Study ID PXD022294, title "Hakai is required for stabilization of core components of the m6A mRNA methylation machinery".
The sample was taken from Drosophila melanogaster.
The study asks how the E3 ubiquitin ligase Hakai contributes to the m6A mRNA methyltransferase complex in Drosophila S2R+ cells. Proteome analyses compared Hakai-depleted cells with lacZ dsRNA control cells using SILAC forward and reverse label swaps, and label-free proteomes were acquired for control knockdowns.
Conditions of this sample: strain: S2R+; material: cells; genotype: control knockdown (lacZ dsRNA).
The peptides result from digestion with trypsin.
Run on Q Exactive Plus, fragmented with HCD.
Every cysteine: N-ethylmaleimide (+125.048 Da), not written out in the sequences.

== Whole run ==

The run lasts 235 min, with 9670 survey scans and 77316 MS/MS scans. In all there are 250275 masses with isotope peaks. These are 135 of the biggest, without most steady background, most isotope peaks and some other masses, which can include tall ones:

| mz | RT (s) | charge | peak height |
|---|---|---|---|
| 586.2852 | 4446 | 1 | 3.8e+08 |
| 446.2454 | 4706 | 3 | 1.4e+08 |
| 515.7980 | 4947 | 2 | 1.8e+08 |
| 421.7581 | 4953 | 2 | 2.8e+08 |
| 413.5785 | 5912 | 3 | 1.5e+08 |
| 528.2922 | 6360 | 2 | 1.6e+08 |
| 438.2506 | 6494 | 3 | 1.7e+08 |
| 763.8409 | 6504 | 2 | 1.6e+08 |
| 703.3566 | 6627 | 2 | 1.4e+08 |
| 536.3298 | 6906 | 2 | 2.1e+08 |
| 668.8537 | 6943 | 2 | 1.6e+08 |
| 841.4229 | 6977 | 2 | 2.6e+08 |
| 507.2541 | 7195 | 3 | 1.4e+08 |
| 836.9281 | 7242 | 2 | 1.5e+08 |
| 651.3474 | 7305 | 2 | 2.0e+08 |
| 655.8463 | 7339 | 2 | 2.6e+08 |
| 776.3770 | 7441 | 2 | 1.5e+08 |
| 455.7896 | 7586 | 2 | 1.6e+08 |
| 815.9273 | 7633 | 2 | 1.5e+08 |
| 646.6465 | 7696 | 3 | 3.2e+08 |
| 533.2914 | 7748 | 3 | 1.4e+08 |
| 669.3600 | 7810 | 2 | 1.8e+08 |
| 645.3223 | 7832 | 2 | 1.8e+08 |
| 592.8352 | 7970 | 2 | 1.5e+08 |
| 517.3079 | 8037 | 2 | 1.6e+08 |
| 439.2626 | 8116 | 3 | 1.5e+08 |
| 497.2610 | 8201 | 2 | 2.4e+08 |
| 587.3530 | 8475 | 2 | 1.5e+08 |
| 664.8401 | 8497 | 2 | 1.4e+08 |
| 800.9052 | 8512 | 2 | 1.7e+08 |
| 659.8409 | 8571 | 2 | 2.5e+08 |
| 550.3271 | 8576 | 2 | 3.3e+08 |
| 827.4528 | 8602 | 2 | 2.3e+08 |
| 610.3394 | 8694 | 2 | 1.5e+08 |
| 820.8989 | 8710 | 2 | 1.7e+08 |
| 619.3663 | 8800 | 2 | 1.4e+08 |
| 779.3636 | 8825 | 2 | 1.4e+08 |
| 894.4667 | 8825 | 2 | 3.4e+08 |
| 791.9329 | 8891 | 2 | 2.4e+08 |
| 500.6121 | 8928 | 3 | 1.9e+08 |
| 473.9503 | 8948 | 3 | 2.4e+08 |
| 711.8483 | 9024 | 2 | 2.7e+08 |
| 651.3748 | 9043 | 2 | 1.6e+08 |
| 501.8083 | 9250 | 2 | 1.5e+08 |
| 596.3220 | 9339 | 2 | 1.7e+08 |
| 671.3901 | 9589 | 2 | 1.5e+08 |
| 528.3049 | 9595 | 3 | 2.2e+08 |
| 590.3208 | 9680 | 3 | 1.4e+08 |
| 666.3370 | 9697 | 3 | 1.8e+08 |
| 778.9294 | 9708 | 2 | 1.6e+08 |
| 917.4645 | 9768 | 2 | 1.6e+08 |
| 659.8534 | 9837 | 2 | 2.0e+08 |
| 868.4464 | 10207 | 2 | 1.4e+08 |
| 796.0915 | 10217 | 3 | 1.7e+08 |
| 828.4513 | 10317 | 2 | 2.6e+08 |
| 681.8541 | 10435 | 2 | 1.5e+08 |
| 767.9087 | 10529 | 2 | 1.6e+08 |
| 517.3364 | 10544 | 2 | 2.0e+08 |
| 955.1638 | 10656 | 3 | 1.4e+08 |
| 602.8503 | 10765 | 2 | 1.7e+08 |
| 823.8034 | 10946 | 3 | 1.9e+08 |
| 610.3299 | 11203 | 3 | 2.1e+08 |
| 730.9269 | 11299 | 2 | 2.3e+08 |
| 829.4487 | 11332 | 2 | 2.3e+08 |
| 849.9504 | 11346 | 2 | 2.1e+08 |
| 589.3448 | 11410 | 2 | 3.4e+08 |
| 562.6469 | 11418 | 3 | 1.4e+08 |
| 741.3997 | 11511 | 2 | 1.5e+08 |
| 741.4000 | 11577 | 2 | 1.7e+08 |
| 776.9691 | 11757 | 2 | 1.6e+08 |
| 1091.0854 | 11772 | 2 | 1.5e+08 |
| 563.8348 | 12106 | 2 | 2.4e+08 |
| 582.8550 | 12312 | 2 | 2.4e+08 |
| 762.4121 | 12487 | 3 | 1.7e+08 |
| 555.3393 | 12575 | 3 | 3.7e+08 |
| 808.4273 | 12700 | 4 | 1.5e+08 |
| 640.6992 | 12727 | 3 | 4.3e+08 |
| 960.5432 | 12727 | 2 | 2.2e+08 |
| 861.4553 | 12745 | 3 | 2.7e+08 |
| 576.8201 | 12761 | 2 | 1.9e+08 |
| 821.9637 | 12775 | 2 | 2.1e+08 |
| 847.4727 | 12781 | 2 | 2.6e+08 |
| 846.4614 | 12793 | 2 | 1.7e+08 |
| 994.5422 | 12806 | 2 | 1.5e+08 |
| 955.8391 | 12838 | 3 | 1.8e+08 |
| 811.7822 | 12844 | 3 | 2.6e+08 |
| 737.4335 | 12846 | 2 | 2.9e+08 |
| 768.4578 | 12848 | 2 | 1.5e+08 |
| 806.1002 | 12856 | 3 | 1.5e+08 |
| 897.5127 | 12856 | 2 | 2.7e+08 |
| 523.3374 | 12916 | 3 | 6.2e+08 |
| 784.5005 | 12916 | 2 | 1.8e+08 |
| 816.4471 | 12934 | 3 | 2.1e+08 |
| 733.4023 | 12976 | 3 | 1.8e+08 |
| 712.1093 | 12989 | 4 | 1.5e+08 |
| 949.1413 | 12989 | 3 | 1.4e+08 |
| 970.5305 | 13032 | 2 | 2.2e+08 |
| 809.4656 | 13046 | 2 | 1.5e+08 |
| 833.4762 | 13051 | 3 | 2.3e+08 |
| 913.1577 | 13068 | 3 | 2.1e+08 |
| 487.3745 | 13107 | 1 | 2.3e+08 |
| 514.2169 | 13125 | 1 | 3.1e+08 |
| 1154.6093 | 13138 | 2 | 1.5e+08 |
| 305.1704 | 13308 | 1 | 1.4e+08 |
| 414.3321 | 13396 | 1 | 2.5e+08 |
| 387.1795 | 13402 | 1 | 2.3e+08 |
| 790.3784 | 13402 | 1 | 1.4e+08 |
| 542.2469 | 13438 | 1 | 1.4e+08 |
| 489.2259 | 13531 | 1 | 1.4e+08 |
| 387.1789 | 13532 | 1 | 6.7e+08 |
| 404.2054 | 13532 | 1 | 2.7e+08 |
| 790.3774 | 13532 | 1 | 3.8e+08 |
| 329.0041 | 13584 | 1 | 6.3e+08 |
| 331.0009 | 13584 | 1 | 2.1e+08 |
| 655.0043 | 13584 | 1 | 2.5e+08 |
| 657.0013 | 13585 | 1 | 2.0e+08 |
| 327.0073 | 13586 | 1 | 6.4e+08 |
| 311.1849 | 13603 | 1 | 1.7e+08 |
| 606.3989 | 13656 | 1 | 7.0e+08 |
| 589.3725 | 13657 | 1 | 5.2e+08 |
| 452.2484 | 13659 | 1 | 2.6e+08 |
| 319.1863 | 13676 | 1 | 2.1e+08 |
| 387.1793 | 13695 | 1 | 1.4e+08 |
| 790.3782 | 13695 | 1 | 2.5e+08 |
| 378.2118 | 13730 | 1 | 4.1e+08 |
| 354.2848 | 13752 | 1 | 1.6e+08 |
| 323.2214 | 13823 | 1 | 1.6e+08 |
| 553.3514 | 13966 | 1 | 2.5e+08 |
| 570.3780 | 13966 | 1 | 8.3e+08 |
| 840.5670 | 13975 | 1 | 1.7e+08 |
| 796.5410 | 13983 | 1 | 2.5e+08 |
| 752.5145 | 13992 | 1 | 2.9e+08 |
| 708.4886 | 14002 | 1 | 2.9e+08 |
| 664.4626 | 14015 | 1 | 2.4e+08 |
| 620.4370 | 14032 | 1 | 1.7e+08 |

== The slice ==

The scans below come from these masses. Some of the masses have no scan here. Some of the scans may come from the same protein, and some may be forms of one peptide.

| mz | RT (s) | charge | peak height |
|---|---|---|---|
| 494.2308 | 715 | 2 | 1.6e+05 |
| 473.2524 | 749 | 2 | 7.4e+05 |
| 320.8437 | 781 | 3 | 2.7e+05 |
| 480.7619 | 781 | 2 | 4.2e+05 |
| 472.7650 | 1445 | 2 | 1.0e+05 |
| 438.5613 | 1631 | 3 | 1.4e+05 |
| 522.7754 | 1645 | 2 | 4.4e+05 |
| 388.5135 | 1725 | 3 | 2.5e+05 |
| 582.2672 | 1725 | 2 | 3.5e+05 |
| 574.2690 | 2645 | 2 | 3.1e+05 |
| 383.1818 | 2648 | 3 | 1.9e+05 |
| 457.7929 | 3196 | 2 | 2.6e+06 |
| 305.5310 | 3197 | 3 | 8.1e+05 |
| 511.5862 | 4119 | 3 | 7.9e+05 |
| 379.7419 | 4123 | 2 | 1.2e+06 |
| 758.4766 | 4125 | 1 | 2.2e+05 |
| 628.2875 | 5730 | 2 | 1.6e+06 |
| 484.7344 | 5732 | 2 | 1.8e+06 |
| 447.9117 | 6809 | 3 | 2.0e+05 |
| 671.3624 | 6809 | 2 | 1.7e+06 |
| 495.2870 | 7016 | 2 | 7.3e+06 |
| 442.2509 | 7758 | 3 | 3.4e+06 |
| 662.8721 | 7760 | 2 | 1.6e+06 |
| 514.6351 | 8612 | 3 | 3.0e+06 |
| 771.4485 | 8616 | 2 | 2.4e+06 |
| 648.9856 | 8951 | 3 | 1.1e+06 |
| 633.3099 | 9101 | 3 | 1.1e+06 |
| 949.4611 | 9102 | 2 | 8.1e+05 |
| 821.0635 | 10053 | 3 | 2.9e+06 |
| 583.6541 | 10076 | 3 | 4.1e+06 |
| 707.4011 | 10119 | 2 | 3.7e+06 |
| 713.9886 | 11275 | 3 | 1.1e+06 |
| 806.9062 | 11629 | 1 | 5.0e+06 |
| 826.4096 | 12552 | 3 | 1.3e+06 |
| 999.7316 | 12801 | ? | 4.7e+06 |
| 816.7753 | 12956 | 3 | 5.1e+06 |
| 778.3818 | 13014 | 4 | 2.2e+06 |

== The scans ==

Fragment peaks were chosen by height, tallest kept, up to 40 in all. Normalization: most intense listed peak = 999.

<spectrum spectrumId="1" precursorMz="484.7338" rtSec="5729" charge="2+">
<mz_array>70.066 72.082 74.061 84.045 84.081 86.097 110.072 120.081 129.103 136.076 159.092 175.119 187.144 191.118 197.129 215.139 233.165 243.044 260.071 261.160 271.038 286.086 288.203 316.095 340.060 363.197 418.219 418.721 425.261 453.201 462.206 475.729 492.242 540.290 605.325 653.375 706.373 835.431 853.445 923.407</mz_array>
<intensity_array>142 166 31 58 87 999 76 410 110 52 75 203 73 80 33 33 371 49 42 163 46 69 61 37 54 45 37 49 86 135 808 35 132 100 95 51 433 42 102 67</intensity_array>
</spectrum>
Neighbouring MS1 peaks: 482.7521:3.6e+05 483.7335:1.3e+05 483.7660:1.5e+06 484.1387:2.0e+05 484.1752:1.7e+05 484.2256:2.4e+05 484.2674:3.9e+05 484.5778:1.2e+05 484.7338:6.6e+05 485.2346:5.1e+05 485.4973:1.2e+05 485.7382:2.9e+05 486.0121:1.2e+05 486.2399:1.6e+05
Assigned peaks:
imm L/I 86.097
imm H 110.072
y1 175.119
y2 288.203
b2 316.095
y3 425.261
prec-H2O 2+ 475.729
y4 540.290
y5 653.375
Likeliest peptide: CSLDHIR (0.98)
Likely also present: IFTIESTR (2+), giving b2 261.160, y3 363.197, y4 492.242, y5 605.325, y6 706.373, y7 853.445

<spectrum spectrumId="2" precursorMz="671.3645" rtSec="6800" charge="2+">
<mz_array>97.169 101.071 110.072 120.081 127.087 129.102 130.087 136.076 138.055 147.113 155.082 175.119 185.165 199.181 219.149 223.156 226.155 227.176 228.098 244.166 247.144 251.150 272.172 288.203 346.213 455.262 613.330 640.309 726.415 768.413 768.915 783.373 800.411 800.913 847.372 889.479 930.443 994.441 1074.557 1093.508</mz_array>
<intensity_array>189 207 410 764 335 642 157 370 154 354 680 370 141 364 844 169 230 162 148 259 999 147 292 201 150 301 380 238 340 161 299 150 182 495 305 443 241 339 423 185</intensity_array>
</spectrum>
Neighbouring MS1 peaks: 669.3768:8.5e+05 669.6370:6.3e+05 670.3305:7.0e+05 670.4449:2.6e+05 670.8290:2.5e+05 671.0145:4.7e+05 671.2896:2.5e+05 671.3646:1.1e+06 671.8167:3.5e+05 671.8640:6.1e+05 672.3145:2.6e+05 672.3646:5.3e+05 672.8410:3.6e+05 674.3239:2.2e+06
Assigned peaks:
imm Q 101.071
a2 127.087
y1-H2O 129.102
y1-NH3 130.087
imm Y 136.076
y1 147.113
b2 155.082
y2-H2O 226.155
y2 244.166
y4 455.262
y6 613.330
y7 726.415
y8 889.479
y10 1074.557
Likeliest peptide: GPLGQYISAPNPK (0.99)

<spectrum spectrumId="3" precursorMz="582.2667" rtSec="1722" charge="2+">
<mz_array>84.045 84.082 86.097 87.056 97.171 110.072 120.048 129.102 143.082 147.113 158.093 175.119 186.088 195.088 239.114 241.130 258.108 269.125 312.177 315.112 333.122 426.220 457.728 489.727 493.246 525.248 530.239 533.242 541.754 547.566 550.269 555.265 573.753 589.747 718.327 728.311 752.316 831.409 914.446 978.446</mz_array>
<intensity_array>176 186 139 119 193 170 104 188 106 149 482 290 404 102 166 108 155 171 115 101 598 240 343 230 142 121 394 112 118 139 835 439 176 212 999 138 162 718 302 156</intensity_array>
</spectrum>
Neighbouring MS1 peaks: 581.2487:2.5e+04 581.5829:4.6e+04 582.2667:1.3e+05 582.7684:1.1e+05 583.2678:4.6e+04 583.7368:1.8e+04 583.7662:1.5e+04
Assigned peaks:
imm E-H2O 84.045
imm L/I 86.097
a1 87.056
imm H 110.072
a2 158.093
y1 175.119
b2 186.088
b3-CH4SO 269.125
y2 312.177
b3-H2O 315.112
b3 333.122
y3 426.220
y7-CH4SO 2+ 457.728
y7 2+ 489.727
y8-CH4SO 2+ 493.246
y8 2+ 525.248
prec-CH4SO 2+ 550.269
y4 555.265
prec-NH3 2+ 573.753
y5 718.327
y6 831.409
y7-CH4SO 914.446
y7 978.446
Likeliest peptide: NAM(ox)LYENHR (0.99)

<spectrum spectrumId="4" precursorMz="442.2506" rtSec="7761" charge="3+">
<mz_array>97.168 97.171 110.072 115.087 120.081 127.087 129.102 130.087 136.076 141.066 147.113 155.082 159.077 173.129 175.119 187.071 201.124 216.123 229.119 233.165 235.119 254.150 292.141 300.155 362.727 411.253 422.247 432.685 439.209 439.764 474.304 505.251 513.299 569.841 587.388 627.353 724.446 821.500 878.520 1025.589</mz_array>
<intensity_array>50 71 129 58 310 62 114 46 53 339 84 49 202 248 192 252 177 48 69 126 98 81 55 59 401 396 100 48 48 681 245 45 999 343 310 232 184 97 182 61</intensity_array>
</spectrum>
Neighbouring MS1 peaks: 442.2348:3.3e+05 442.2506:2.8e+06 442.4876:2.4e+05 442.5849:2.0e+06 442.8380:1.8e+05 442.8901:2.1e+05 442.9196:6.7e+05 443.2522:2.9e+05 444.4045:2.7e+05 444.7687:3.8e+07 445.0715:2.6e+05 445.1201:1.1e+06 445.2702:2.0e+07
Assigned peaks:
imm H 110.072
imm F 120.081
int GP-CO 127.087
int GP 155.082
a2 159.077
int TV-CO 173.129
y1 175.119
b2 187.071
int TV 201.124
int DI 229.119
int PH 235.119
int GPH 292.141
b3 300.155
y6 2+ 362.727
y7 2+ 411.253
int FGPH 439.209
y8 2+ 439.764
y4 474.304
y9 2+ 513.299
y10 2+ 569.841
y5 587.388
y11 2+ 627.353
y6 724.446
y7 821.500
y8 878.520
y9 1025.589
Likeliest peptide: ADIFGPHLTVVR (0.99)

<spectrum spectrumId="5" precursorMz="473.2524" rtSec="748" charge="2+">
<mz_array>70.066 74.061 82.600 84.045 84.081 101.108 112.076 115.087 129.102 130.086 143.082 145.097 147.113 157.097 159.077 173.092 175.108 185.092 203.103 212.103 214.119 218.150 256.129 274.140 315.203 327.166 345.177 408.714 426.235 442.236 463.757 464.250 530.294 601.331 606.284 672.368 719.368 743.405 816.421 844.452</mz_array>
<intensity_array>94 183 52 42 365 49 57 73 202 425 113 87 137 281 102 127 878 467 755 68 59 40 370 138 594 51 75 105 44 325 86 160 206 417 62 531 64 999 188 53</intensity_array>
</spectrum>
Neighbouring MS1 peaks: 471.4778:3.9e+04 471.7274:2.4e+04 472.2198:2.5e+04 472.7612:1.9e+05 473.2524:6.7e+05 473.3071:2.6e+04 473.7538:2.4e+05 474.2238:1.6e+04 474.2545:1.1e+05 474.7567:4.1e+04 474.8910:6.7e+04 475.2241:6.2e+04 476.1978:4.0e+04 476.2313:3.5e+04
Assigned peaks:
imm P 70.066
a1 74.061
imm Q-NH3 84.045
imm K-NH3 84.081
imm K 101.108
int AA-CO 115.087
y1-H2O 129.102
y1-NH3 130.086
int AA 143.082
int TA-CO 145.097
y1 147.113
int AS 159.077
int TA 173.092
a2 175.108
b2-H2O 185.092
b2 203.103
int AAA 214.119
y2 218.150
b3-H2O 256.129
b3 274.140
y3 315.203
b4-H2O 327.166
b4 345.177
y4-NH3 426.235
prec-H2O 2+ 464.250
y5 530.294
y6 601.331
y7 672.368
y8 743.405
y9 844.452
Likeliest peptide: TTAAASQPAK (0.99)

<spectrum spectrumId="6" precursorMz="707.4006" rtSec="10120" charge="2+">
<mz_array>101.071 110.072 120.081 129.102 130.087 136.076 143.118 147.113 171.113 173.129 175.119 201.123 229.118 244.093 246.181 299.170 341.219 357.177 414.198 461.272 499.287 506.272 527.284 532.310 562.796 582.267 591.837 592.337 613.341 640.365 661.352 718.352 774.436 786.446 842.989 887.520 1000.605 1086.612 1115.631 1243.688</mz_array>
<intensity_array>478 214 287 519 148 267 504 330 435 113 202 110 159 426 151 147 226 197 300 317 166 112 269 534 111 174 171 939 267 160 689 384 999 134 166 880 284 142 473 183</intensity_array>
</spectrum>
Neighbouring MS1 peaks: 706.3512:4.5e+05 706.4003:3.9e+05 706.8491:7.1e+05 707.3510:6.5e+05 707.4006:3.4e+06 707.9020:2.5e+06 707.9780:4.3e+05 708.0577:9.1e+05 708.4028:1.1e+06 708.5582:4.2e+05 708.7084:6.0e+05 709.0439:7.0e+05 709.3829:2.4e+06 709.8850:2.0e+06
Assigned peaks:
imm Q 101.071
y1-H2O 129.102
y1-NH3 130.087
a2 143.118
y1 147.113
b2 171.113
int DL-CO 201.123
int DL 229.118
int QD 244.093
y2 246.181
b3 299.170
int QDL 357.177
b4 414.198
y4 461.272
a5 499.287
b5 527.284
y5 532.310
y11-H2O 2+ 613.341
b6 640.365
y6 661.352
y7 774.436
y8 887.520
y9 1000.605
y10 1115.631
y11 1243.688
Likeliest peptide: AVQDLLLEASQVK (0.99)

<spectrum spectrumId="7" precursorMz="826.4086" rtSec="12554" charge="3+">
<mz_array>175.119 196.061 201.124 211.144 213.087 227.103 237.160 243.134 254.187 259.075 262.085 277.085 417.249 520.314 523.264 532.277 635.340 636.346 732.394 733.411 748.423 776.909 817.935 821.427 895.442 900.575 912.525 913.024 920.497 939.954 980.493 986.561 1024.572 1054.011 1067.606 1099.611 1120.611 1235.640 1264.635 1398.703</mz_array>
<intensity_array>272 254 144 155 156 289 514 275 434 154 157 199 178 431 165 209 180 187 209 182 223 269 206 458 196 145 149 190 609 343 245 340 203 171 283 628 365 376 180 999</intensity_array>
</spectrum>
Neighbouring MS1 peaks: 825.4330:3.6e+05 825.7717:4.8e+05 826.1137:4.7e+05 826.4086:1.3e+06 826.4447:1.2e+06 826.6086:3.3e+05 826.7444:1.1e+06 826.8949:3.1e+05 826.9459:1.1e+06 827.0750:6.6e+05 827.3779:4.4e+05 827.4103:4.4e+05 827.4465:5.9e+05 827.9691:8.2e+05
Assigned peaks:
y15 2+ 895.442
y17 2+ 980.493
y18 2+ 1054.011
Likeliest peptide: LAWM(ox)AVTSYQNELNNLEHSIK (0.60)

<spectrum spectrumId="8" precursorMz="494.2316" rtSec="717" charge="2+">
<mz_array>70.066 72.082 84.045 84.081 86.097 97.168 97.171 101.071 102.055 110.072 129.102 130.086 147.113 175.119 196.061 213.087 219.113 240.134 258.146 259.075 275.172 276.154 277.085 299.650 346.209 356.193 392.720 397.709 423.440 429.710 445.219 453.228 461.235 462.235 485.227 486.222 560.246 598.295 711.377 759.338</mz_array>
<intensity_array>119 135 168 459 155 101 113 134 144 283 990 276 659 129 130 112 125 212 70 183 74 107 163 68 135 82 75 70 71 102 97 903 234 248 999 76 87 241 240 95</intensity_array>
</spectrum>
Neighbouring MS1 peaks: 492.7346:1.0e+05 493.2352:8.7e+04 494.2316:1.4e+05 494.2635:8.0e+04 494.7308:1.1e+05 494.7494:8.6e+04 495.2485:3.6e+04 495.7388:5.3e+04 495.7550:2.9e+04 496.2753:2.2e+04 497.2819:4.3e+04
Assigned peaks: no assignments
Likeliest peptide: unknown

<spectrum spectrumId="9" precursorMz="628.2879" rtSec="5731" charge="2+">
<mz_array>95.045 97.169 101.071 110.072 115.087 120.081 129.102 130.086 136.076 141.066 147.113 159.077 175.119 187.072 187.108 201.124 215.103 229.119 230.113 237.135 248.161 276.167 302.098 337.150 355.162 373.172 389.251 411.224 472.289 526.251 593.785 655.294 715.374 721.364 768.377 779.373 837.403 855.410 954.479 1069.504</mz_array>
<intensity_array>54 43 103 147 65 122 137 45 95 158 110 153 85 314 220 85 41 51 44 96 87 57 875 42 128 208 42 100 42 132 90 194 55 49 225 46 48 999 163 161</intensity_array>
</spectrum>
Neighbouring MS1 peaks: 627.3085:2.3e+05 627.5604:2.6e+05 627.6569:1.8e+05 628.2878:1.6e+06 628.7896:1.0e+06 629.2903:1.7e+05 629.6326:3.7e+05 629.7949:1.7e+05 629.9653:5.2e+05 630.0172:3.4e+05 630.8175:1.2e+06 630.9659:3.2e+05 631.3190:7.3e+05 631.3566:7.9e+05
Assigned peaks:
y1-H2O 129.102
y1-NH3 130.086
imm Y 136.076
y1 147.113
a2 159.077
b2 187.072
int VS 187.108
int SL 201.124
int DV 215.103
y2 248.161
b3 302.098
y3 411.224
y4 526.251
y5 655.294
y6 768.377
y7-H2O 837.403
y7 855.410
y8 954.479
y9 1069.504
Likeliest peptide: ADDVSLEDYTK (0.99)

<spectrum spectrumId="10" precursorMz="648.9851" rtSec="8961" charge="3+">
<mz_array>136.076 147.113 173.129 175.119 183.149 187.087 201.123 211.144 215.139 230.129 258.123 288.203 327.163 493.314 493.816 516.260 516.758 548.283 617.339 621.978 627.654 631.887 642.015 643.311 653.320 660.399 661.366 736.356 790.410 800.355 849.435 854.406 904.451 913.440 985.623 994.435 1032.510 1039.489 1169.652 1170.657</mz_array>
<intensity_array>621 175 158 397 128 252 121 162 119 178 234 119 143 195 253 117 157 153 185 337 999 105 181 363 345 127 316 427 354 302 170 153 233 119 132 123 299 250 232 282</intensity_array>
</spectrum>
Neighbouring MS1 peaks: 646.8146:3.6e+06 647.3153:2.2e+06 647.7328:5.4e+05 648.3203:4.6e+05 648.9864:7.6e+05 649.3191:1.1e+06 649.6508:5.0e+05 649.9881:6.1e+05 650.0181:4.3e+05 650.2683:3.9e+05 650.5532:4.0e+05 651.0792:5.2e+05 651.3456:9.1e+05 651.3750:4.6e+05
Assigned peaks:
imm Y 136.076
y1 175.119
y2 288.203
y4 2+ 327.163
y3 516.260
b8 2+ 516.758
b4 548.283
prec-CH4SO 3+ 627.654
prec-NH3 3+ 643.311
y4 653.320
b5 661.366
y5-CH4SO 736.356
b6 790.410
y5 800.355
y6-CH4SO 849.435
b7 904.451
y6 913.440
b8 1032.510
Likeliest peptide: YRDLIENQLM(ox)HCLR (0.99)

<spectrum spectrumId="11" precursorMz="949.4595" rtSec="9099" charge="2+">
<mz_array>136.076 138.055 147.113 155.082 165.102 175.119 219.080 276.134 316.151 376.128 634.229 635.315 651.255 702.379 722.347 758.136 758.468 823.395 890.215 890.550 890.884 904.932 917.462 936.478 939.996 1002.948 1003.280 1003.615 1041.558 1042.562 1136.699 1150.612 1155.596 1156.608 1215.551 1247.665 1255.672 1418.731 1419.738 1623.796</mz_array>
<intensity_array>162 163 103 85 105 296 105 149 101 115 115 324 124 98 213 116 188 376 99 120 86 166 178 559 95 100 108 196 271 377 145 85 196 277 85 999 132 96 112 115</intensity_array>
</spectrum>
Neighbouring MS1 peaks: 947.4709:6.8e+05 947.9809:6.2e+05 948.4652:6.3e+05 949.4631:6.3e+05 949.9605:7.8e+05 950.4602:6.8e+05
Assigned peaks:
y1 175.119
b2 276.134
int GGNM(ox) 376.128
b6-NH3 634.229
y5 635.315
b6 651.255
y6 722.347
y7 823.395
prec-CH4SO 2+ 917.462
y8 936.478
y10 1150.612
y11 1247.665
Likeliest peptide: FQGGNM(ox)PTIITSPFTDR (0.99)

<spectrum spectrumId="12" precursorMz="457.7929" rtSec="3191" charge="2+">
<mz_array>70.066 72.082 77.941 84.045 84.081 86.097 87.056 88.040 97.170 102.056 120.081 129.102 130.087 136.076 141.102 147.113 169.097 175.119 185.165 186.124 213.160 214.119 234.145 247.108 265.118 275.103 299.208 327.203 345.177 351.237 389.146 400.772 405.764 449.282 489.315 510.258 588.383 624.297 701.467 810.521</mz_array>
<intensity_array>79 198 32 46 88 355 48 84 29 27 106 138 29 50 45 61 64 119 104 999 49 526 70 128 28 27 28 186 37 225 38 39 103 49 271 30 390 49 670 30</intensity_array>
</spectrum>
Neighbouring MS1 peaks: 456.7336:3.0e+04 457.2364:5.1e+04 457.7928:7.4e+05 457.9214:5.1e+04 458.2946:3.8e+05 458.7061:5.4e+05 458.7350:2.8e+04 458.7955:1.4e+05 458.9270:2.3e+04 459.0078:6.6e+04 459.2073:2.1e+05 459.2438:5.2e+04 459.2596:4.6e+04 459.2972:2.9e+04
Assigned peaks:
imm V 72.082
imm K-NH3 84.081
imm L/I 86.097
a1 87.056
y1 175.119
int VL-CO 185.165
a2 186.124
int VL 213.160
b2 214.119
a3 299.208
b3 327.203
y6 2+ 351.237
y7 2+ 400.772
prec-NH3 2+ 449.282
y4 489.315
y5 588.383
y6 701.467
Likeliest peptide: NVLVSVKR (0.99)

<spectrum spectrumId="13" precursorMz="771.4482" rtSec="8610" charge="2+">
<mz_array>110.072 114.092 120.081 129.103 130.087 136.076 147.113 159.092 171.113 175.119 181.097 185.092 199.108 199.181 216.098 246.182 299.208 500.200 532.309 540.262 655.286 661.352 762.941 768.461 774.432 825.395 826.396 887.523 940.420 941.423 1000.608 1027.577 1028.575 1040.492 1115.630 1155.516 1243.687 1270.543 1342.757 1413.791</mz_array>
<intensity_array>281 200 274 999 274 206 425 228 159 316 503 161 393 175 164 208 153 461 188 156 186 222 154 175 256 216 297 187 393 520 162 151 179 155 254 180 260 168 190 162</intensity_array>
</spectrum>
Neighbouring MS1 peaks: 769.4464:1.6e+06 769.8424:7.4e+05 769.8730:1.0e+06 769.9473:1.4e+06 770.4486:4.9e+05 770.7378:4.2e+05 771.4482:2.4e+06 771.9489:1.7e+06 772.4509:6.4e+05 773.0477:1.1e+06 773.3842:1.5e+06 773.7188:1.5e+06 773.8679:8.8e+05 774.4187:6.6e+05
Compared with scan 6, this peptide measures about 128.10 Da heavier. Recurring here: that scan's y2, y5, y6, y7, y8, y9, y10 and y11. Moved by the same mass: scan 6's b2 to 299.208 (b3 here), b6 to 768.461 (b7 here).
Assigned peaks:
y1-H2O 129.103
y1-NH3 130.087
y1 147.113
y2 246.182
b3 299.208
y5 532.309
y6 661.352
prec-NH3 2+ 762.941
b7 768.461
y7 774.432
y8 887.523
y9 1000.608
y10 1115.630
y11 1243.687
y12 1342.757
y13 1413.791
Likeliest peptide: KAVQDLLLEASQVK (0.99)

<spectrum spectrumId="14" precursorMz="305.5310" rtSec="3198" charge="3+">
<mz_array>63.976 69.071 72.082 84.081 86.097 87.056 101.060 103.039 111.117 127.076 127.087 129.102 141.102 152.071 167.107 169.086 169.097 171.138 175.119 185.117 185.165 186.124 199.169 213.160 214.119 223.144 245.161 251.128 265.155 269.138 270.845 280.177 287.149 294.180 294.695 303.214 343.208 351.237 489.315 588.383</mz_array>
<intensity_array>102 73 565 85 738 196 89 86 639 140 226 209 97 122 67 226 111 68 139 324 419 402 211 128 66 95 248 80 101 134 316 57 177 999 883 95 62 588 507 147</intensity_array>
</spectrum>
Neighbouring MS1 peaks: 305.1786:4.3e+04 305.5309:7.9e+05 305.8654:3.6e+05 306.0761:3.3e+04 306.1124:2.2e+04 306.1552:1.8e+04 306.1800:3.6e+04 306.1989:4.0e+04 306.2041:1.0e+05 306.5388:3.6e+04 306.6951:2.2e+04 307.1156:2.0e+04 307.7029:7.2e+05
Same neutral mass as scan 12, in a different charge state and at about the same time. The peaks in common include scan 12's b2, y1, y4, y5 and y6 2+.
Assigned peaks:
imm V 72.082
imm K-NH3 84.081
imm L/I 86.097
a1 87.056
y1 175.119
int VL-CO 185.165
a2 186.124
int VL 213.160
b2 214.119
y4 2+ 245.161
y5 2+ 294.695
y2 303.214
y6 2+ 351.237
y4 489.315
y5 588.383
Likeliest peptide: NVLVSVKR (0.99)

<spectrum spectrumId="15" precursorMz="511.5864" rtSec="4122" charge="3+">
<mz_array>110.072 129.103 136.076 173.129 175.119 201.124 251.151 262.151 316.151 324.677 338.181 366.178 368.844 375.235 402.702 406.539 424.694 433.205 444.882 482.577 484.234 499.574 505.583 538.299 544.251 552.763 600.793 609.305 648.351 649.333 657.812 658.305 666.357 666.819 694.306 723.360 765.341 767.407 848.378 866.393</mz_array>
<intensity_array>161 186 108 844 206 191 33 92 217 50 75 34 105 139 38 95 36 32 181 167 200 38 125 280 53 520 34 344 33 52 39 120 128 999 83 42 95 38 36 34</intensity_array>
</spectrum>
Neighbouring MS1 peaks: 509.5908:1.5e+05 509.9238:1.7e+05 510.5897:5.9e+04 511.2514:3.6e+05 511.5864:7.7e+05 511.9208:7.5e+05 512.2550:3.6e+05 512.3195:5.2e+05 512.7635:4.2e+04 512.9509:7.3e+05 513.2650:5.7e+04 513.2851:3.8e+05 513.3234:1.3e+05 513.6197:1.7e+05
Assigned peaks:
imm H 110.072
imm Y 136.076
a2 173.129
y1 175.119
b2 201.124
int LH 251.151
b3 316.151
y5 2+ 338.181
int DLH 366.178
y6 2+ 402.702
y9 3+ 406.539
y10 3+ 444.882
y11 3+ 482.577
y7 2+ 484.234
prec-H2O 3+ 505.583
y8-NH3 2+ 544.251
y8 2+ 552.763
y9-NH3 2+ 600.793
y9 2+ 609.305
y10-H2O 2+ 657.812
y10-NH3 2+ 658.305
y10 2+ 666.819
y11 2+ 723.360
Likeliest peptide: SLDLHYEENTRR (0.99)

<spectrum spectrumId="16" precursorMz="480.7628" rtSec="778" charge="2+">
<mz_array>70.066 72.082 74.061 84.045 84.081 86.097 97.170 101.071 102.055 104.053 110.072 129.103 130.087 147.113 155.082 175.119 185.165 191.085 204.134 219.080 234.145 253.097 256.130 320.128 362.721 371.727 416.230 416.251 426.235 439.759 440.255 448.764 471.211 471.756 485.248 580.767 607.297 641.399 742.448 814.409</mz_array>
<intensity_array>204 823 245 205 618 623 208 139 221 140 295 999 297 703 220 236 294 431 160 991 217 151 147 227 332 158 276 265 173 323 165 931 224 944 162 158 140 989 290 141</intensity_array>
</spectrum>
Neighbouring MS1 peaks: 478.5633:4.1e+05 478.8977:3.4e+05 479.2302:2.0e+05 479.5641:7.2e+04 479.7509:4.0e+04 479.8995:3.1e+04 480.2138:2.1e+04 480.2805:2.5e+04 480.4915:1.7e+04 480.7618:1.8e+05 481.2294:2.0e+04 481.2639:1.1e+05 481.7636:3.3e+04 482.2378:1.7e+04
Assigned peaks:
imm P 70.066
imm T 74.061
imm K-NH3 84.081
imm M 104.053
y1-H2O 129.103
y1-NH3 130.087
y1 147.113
b2-CH4SO 155.082
a2 191.085
b2 219.080
b3-CH4SO 256.130
b3 320.128
y7-H2O 2+ 362.721
y7 2+ 371.727
y4 416.251
prec-CH4SO 2+ 448.764
prec-H2O 2+ 471.756
y6 641.399
y7 742.448
b8 814.409
Likeliest peptide: M(ox)ATPKPTAK (0.99)

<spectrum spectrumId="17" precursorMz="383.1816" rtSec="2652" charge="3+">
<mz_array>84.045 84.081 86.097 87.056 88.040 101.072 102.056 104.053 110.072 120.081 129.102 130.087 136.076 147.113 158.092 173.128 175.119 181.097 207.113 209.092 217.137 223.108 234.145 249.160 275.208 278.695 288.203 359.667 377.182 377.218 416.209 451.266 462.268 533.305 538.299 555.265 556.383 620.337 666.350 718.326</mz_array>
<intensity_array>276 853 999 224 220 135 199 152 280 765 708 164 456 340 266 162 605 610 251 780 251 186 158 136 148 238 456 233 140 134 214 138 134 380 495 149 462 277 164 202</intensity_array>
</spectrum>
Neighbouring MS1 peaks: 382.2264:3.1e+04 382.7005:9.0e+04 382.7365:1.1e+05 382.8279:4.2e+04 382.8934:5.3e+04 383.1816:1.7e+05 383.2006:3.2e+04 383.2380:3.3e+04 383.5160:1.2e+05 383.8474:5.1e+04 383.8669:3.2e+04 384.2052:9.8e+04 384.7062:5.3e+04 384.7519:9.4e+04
Relative to scan 3, this peptide measures about 16.00 Da lighter. The peaks in common include scan 3's y1, y4 and y5.
Assigned peaks:
imm E-H2O 84.045
imm L/I 86.097
a1 87.056
imm E 102.056
imm M 104.053
imm H 110.072
imm Y 136.076
a2 158.092
y1 175.119
y5 2+ 359.667
prec-H2O 3+ 377.182
y6 2+ 416.209
y4 555.265
y5 718.326
Likeliest peptide: NAMLYENHR (0.99)

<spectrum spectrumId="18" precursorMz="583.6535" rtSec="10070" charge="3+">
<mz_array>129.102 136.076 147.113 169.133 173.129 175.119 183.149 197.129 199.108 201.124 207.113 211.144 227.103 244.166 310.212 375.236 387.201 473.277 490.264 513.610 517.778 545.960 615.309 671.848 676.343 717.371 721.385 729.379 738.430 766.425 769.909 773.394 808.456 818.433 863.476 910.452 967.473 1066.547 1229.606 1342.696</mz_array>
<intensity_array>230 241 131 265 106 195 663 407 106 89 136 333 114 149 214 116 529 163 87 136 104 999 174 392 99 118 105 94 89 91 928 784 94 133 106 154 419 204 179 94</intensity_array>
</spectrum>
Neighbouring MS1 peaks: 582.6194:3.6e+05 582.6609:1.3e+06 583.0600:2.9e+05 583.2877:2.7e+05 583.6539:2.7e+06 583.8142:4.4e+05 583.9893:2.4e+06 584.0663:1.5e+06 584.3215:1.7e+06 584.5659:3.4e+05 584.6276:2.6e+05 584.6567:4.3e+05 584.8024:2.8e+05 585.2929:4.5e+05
Assigned peaks:
imm Y 136.076
int PV-CO 169.133
int VT-CO 173.129
y1 175.119
a2 183.149
int PV 197.129
int VT 201.124
b2 211.144
int PVI 310.212
y3 375.236
y6 2+ 387.201
int PVIY 473.277
y4 490.264
y13 3+ 513.610
y14 3+ 545.960
y10 2+ 615.309
y11 2+ 671.848
y5 676.343
y12 2+ 721.385
y13 2+ 769.909
y6 773.394
y14 2+ 818.433
y7 910.452
y8 967.473
y9 1066.547
y10 1229.606
y11 1342.696
Likeliest peptide: LPPVIYVGHPWDVTR (0.99)

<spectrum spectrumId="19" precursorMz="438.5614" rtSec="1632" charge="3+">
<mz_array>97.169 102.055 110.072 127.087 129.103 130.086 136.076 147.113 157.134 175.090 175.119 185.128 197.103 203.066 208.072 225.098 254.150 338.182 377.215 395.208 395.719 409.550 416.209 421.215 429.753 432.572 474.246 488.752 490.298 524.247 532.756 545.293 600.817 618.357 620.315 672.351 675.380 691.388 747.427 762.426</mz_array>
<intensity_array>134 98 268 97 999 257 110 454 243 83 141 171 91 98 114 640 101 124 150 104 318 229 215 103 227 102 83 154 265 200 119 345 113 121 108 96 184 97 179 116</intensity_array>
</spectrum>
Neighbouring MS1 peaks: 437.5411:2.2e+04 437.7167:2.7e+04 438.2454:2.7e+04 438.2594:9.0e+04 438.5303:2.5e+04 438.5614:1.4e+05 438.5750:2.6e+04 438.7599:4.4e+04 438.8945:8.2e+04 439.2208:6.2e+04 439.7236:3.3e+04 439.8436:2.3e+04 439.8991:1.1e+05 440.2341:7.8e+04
Assigned peaks:
imm E 102.055
imm H 110.072
y1-H2O 129.103
y1-NH3 130.086
y1 147.113
a2 197.103
b2 225.098
b3 338.182
y7 2+ 395.719
y11 3+ 409.550
y9 2+ 488.752
b5 524.247
y10 2+ 545.293
Likeliest peptide: SHLADSGEKIEK (0.90)

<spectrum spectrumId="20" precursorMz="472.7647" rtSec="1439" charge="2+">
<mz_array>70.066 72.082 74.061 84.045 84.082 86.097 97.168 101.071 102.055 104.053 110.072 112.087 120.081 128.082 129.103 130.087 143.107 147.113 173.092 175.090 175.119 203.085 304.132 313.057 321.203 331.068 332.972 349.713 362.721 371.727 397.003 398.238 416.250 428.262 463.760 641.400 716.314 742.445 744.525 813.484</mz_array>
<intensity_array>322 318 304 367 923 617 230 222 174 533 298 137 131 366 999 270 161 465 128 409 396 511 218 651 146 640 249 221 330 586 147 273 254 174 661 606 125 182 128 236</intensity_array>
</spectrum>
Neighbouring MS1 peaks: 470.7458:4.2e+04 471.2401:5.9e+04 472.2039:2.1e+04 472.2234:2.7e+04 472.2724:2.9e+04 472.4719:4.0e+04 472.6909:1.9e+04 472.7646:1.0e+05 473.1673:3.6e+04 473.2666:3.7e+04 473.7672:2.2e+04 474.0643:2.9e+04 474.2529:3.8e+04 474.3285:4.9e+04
Relative to scan 16, this peptide measures about 16.00 Da lighter. The peaks in common include that scan's y1, y4, y6, y7 and y7 2+. Shifted by that mass: that scan's b2 to 203.085, b3 to 304.132.
Assigned peaks:
imm P 70.066
imm T 74.061
imm K-NH3 84.082
imm M 104.053
y1-H2O 129.103
y1-NH3 130.087
y1 147.113
int AT 173.092
a2 175.090
b2 203.085
b3 304.132
y6 2+ 321.203
y7-H2O 2+ 362.721
y7 2+ 371.727
y4-H2O 398.238
y4 416.250
prec-H2O 2+ 463.760
y6 641.400
y7 742.445
y8 813.484
Likeliest peptide: MATPKPTAK (0.99)

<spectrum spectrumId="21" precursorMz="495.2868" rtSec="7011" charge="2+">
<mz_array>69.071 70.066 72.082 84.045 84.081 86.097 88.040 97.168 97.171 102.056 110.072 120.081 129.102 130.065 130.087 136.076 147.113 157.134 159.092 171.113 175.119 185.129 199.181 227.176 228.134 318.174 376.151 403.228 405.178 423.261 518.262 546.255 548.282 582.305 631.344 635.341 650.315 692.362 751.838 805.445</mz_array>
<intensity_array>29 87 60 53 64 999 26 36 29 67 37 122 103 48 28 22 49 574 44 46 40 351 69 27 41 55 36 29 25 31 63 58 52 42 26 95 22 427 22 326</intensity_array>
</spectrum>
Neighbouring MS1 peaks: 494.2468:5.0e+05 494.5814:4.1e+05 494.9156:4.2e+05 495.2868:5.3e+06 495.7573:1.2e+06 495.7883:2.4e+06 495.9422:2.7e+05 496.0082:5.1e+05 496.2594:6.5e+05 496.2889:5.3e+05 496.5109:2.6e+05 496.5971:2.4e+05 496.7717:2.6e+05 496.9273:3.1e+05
Assigned peaks:
imm P 70.066
imm K-NH3 84.081
imm L/I 86.097
imm D 88.040
y1-H2O 129.102
y1-NH3 130.087
imm Y 136.076
y1 147.113
a2 157.134
int IG 171.113
b2 185.129
int LI-CO 199.181
int LI 227.176
y5 2+ 318.174
int PDY 376.151
y7 2+ 403.228
y3 423.261
y5 635.341
y6 692.362
y7 805.445
Likeliest peptide: ALIGPDYIK (0.99)

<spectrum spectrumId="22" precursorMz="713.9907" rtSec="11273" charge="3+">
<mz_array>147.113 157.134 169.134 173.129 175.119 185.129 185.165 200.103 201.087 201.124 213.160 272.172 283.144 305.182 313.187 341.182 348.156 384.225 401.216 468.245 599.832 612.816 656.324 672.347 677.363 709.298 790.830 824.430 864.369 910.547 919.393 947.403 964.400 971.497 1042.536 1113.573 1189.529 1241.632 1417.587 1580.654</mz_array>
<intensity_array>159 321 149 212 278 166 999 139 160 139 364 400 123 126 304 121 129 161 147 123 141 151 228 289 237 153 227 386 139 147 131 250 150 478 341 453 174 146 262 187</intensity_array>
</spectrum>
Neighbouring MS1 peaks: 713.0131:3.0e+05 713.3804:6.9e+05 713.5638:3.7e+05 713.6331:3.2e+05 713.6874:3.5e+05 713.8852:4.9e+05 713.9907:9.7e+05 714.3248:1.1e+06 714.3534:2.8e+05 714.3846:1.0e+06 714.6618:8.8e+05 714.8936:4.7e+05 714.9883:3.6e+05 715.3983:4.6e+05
Assigned peaks:
y1 147.113
a2 185.165
y2-NH3 201.124
b2 213.160
y3 305.182
int EAF 348.156
y4 468.245
y10 2+ 709.298
y11 2+ 790.830
y12 2+ 864.369
y7 947.403
y14 2+ 964.400
y9 1189.529
y10 1417.587
y11 1580.654
Likeliest peptide: VIEAFYCELCNHYSAK (0.99)

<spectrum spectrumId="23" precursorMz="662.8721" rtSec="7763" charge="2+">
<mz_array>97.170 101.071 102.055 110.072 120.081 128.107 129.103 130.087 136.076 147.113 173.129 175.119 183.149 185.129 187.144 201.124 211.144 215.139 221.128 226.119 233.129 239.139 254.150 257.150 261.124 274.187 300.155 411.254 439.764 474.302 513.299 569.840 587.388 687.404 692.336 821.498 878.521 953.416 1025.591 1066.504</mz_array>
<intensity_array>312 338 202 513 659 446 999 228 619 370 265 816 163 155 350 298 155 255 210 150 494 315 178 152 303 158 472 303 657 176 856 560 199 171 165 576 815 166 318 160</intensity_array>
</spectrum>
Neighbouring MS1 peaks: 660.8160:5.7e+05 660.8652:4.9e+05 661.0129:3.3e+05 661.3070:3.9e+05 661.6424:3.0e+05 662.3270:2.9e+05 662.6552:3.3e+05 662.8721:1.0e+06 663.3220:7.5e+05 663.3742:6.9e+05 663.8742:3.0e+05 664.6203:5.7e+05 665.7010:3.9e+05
The same neutral mass as scan 4, in a different charge state and at about the same time. Recurring here: scan 4's y5, y7, y7 2+, y8, y8 2+, y9, y9 2+ and y10 2+.
Assigned peaks:
imm H 110.072
imm F 120.081
int TV-CO 173.129
y1 175.119
int LT-CO 187.144
int TV 201.124
int LT 215.139
y2 274.187
b3 300.155
y7 2+ 411.254
y8 2+ 439.764
y4 474.302
y9 2+ 513.299
y10 2+ 569.840
y5 587.388
y7 821.498
y8 878.521
y9 1025.591
Likeliest peptide: ADIFGPHLTVVR (0.99)

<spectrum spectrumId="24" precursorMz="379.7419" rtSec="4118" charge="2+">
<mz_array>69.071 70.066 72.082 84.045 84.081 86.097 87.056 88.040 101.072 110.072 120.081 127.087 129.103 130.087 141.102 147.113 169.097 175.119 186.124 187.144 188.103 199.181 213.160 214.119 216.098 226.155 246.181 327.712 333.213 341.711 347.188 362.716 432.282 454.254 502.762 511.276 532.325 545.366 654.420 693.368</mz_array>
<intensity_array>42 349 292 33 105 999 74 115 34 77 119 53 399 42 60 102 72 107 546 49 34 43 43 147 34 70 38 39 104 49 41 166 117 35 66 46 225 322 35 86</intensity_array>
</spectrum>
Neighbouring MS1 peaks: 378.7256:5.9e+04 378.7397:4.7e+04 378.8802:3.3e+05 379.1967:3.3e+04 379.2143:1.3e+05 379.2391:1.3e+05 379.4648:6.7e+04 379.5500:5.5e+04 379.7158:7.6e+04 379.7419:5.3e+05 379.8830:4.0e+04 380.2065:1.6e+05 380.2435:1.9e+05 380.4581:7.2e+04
Relative to scan 14, this peptide measures about 156.10 Da lighter. Recurring here: that scan's b2. Moved by the same mass: that scan's y2 to 147.113 (y1 here), y4 to 333.213 (y3 here), y5 to 432.282 (y4 here).
Assigned peaks:
imm V 72.082
imm K-NH3 84.081
imm L/I 86.097
a1 87.056
y1-H2O 129.103
y1-NH3 130.087
y1 147.113
a2 186.124
int VL 213.160
b2 214.119
y2 246.181
y3 333.213
y4 432.282
y5 545.366
Likeliest peptide: NVLVSVK (0.99)

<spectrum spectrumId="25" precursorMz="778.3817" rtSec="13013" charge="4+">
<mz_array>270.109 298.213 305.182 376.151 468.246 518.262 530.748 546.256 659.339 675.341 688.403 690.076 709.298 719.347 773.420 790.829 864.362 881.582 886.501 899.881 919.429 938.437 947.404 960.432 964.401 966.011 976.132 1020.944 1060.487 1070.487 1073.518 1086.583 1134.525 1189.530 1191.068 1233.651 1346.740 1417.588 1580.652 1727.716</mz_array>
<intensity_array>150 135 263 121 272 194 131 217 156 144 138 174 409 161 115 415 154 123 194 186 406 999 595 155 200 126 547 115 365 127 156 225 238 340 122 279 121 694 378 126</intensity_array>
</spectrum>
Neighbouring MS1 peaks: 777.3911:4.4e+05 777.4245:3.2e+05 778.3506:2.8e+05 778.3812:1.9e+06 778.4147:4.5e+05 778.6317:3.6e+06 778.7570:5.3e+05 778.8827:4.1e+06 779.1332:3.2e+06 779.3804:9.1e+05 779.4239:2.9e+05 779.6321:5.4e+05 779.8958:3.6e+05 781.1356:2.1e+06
Against scan 22, this peptide measures about 970.55 Da heavier. Recurring here: that scan's y7, y9, y10, y10 2+, y11, y11 2+, y12 2+ and y14 2+.
Assigned peaks:
int GPD 270.109
b3 298.213
y3 305.182
int PDY 376.151
y4 468.246
y8 2+ 530.748
y10 2+ 709.298
y6 719.347
y11 2+ 790.829
y12 2+ 864.362
y13 2+ 899.881
y21 3+ 919.429
y22 3+ 938.437
y7 947.404
y14 2+ 964.401
y23 3+ 976.132
y15 2+ 1020.944
y8 1060.487
y16 2+ 1070.487
y17 2+ 1134.525
y9 1189.530
y18 2+ 1191.068
y10 1417.588
y11 1580.652
y12 1727.716
Likeliest peptide: ALIGPDYIKVIEAFYCELCNHYSAK (0.99)

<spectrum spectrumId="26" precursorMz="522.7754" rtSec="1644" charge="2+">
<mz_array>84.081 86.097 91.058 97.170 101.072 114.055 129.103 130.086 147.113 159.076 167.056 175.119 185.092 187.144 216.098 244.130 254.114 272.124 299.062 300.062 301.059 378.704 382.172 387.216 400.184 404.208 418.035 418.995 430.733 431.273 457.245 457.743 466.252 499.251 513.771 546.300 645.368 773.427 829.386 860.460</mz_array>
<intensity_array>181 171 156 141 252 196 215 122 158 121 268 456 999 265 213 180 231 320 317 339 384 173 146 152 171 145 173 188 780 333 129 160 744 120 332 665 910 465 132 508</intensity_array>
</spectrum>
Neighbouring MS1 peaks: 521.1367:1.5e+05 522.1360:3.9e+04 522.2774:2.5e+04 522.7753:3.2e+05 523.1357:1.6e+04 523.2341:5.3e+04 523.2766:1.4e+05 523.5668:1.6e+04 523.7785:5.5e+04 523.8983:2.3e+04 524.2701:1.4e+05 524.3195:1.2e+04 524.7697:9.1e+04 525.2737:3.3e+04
Assigned peaks:
imm K-NH3 84.081
imm Q 101.072
b1 114.055
int AS 159.076
y1 175.119
b2 185.092
int SQ 216.098
a3 244.130
b3-H2O 254.114
b3 272.124
y6-NH3 2+ 378.704
b4-H2O 382.172
y6 2+ 387.216
b4 400.184
y7 2+ 430.733
y3 431.273
y8-H2O 2+ 457.245
y8-NH3 2+ 457.743
y8 2+ 466.252
b5 499.251
prec-H2O 2+ 513.771
y4 546.300
y5 645.368
y6 773.427
y7 860.460
Likeliest peptide: (ac)-AASQVDQKR (0.99)

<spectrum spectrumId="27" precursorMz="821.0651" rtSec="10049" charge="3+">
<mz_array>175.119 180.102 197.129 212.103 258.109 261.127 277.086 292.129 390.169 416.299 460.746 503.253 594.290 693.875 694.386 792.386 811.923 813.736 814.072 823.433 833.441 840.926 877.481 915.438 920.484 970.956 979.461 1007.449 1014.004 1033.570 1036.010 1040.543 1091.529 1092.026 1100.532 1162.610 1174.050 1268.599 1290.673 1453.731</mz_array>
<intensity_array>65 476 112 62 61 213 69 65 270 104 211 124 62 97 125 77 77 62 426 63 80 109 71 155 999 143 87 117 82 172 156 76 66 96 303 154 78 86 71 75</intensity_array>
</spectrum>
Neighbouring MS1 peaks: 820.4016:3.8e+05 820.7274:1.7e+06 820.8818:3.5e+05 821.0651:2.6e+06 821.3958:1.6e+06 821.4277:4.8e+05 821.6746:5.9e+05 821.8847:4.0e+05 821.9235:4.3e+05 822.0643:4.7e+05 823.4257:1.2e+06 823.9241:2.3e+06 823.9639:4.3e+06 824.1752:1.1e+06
Assigned peaks:
b2-CH4SO 197.129
int QE 258.109
b2 261.127
int M(ox)E 277.086
int YQ 292.129
b3 390.169
y3 416.299
y7 2+ 460.746
b4 503.253
y5 694.386
y6 823.433
y14 2+ 915.438
y7 920.484
y15-NH3 2+ 970.956
y15 2+ 979.461
b8 1007.449
y8 1033.570
y16 2+ 1036.010
y17-H2O 2+ 1091.529
y17-NH3 2+ 1092.026
y17 2+ 1100.532
y9 1162.610
y18 2+ 1174.050
y10 1290.673
y11 1453.731
Likeliest peptide: IM(ox)ELQNFDYQELPEYDRLK via the M+1 peak (0.99)

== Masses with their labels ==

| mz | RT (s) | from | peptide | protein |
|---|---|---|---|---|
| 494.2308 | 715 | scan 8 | unknown | - |
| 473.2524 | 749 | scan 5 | TTAAASQPAK | Ciz1 |
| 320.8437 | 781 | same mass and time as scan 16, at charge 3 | M(ox)ATPKPTAK | Ciz1 |
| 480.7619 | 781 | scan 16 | M(ox)ATPKPTAK | Ciz1 |
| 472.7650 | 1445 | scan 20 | MATPKPTAK | Ciz1 |
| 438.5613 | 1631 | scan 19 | SHLADSGEKIEK | SMC6 |
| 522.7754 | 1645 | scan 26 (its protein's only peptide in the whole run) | (ac)-AASQVDQKR | Arl6IP1 (rests on one peptide) |
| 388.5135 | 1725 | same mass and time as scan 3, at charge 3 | NAM(ox)LYENHR | Ciz1 |
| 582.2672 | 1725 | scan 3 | NAM(ox)LYENHR | Ciz1 |
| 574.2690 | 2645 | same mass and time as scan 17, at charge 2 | NAMLYENHR | Ciz1 |
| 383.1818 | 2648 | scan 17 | NAMLYENHR | Ciz1 |
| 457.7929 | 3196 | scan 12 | NVLVSVKR | Ciz1 |
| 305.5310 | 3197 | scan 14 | NVLVSVKR | Ciz1 |
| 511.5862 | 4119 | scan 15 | SLDLHYEENTRR | SMC6 |
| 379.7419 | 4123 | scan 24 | NVLVSVK | Ciz1 |
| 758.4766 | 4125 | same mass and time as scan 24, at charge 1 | NVLVSVK | Ciz1 |
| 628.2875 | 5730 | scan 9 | ADDVSLEDYTK | Ciz1 |
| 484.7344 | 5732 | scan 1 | CSLDHIR | Ciz1 |
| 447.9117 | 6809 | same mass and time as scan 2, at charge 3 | GPLGQYISAPNPK | SMC6 |
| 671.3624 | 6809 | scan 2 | GPLGQYISAPNPK | SMC6 |
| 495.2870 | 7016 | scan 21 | ALIGPDYIK | Ciz1 |
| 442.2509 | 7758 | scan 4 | ADIFGPHLTVVR | SMC6 |
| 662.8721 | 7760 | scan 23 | ADIFGPHLTVVR | SMC6 |
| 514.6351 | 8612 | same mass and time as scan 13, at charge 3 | KAVQDLLLEASQVK | SMC6 |
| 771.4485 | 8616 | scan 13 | KAVQDLLLEASQVK | SMC6 |
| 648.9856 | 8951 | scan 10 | YRDLIENQLM(ox)HCLR | SMC6 |
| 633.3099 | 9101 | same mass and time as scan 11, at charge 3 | FQGGNM(ox)PTIITSPFTDR | SMC6 |
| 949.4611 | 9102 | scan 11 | FQGGNM(ox)PTIITSPFTDR | SMC6 |
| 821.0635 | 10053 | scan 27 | IM(ox)ELQNFDYQELPEYDRLK via the M+1 peak | SMC6 |
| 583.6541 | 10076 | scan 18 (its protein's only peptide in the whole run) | LPPVIYVGHPWDVTR | S2P (rests on one peptide) |
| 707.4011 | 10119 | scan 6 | AVQDLLLEASQVK | SMC6 |
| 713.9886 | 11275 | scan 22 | VIEAFYCELCNHYSAK | Ciz1 |
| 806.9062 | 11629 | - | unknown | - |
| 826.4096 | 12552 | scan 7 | LAWM(ox)AVTSYQNELNNLEHSIK (uncertain) | SMC6, if the peptide is right |
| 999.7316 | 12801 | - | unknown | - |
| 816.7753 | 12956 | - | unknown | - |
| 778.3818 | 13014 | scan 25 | ALIGPDYIKVIEAFYCELCNHYSAK | Ciz1 |

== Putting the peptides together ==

- Scans 1, 3, 5, 9, 12, 14, 16, 17, 20, 21, 22, 24 and 25: 10 peptides of Ciz1 zinc finger protein, isoform A (Ciz1, Q9VT61). These scans cover residues 580-595, 659-694, 860-878 and 890-897 of its 919 residues.
- Scans 2, 4, 6, 10, 11, 13, 15, 19, 23 and 27: 9 peptides of SD25546p (SMC6, Q9VCB8). These scans cover residues 183-194, 400-413, 554-580, 601-617, 778-808 and 864-875 of its 1122 residues. Scan 7 may belong here too.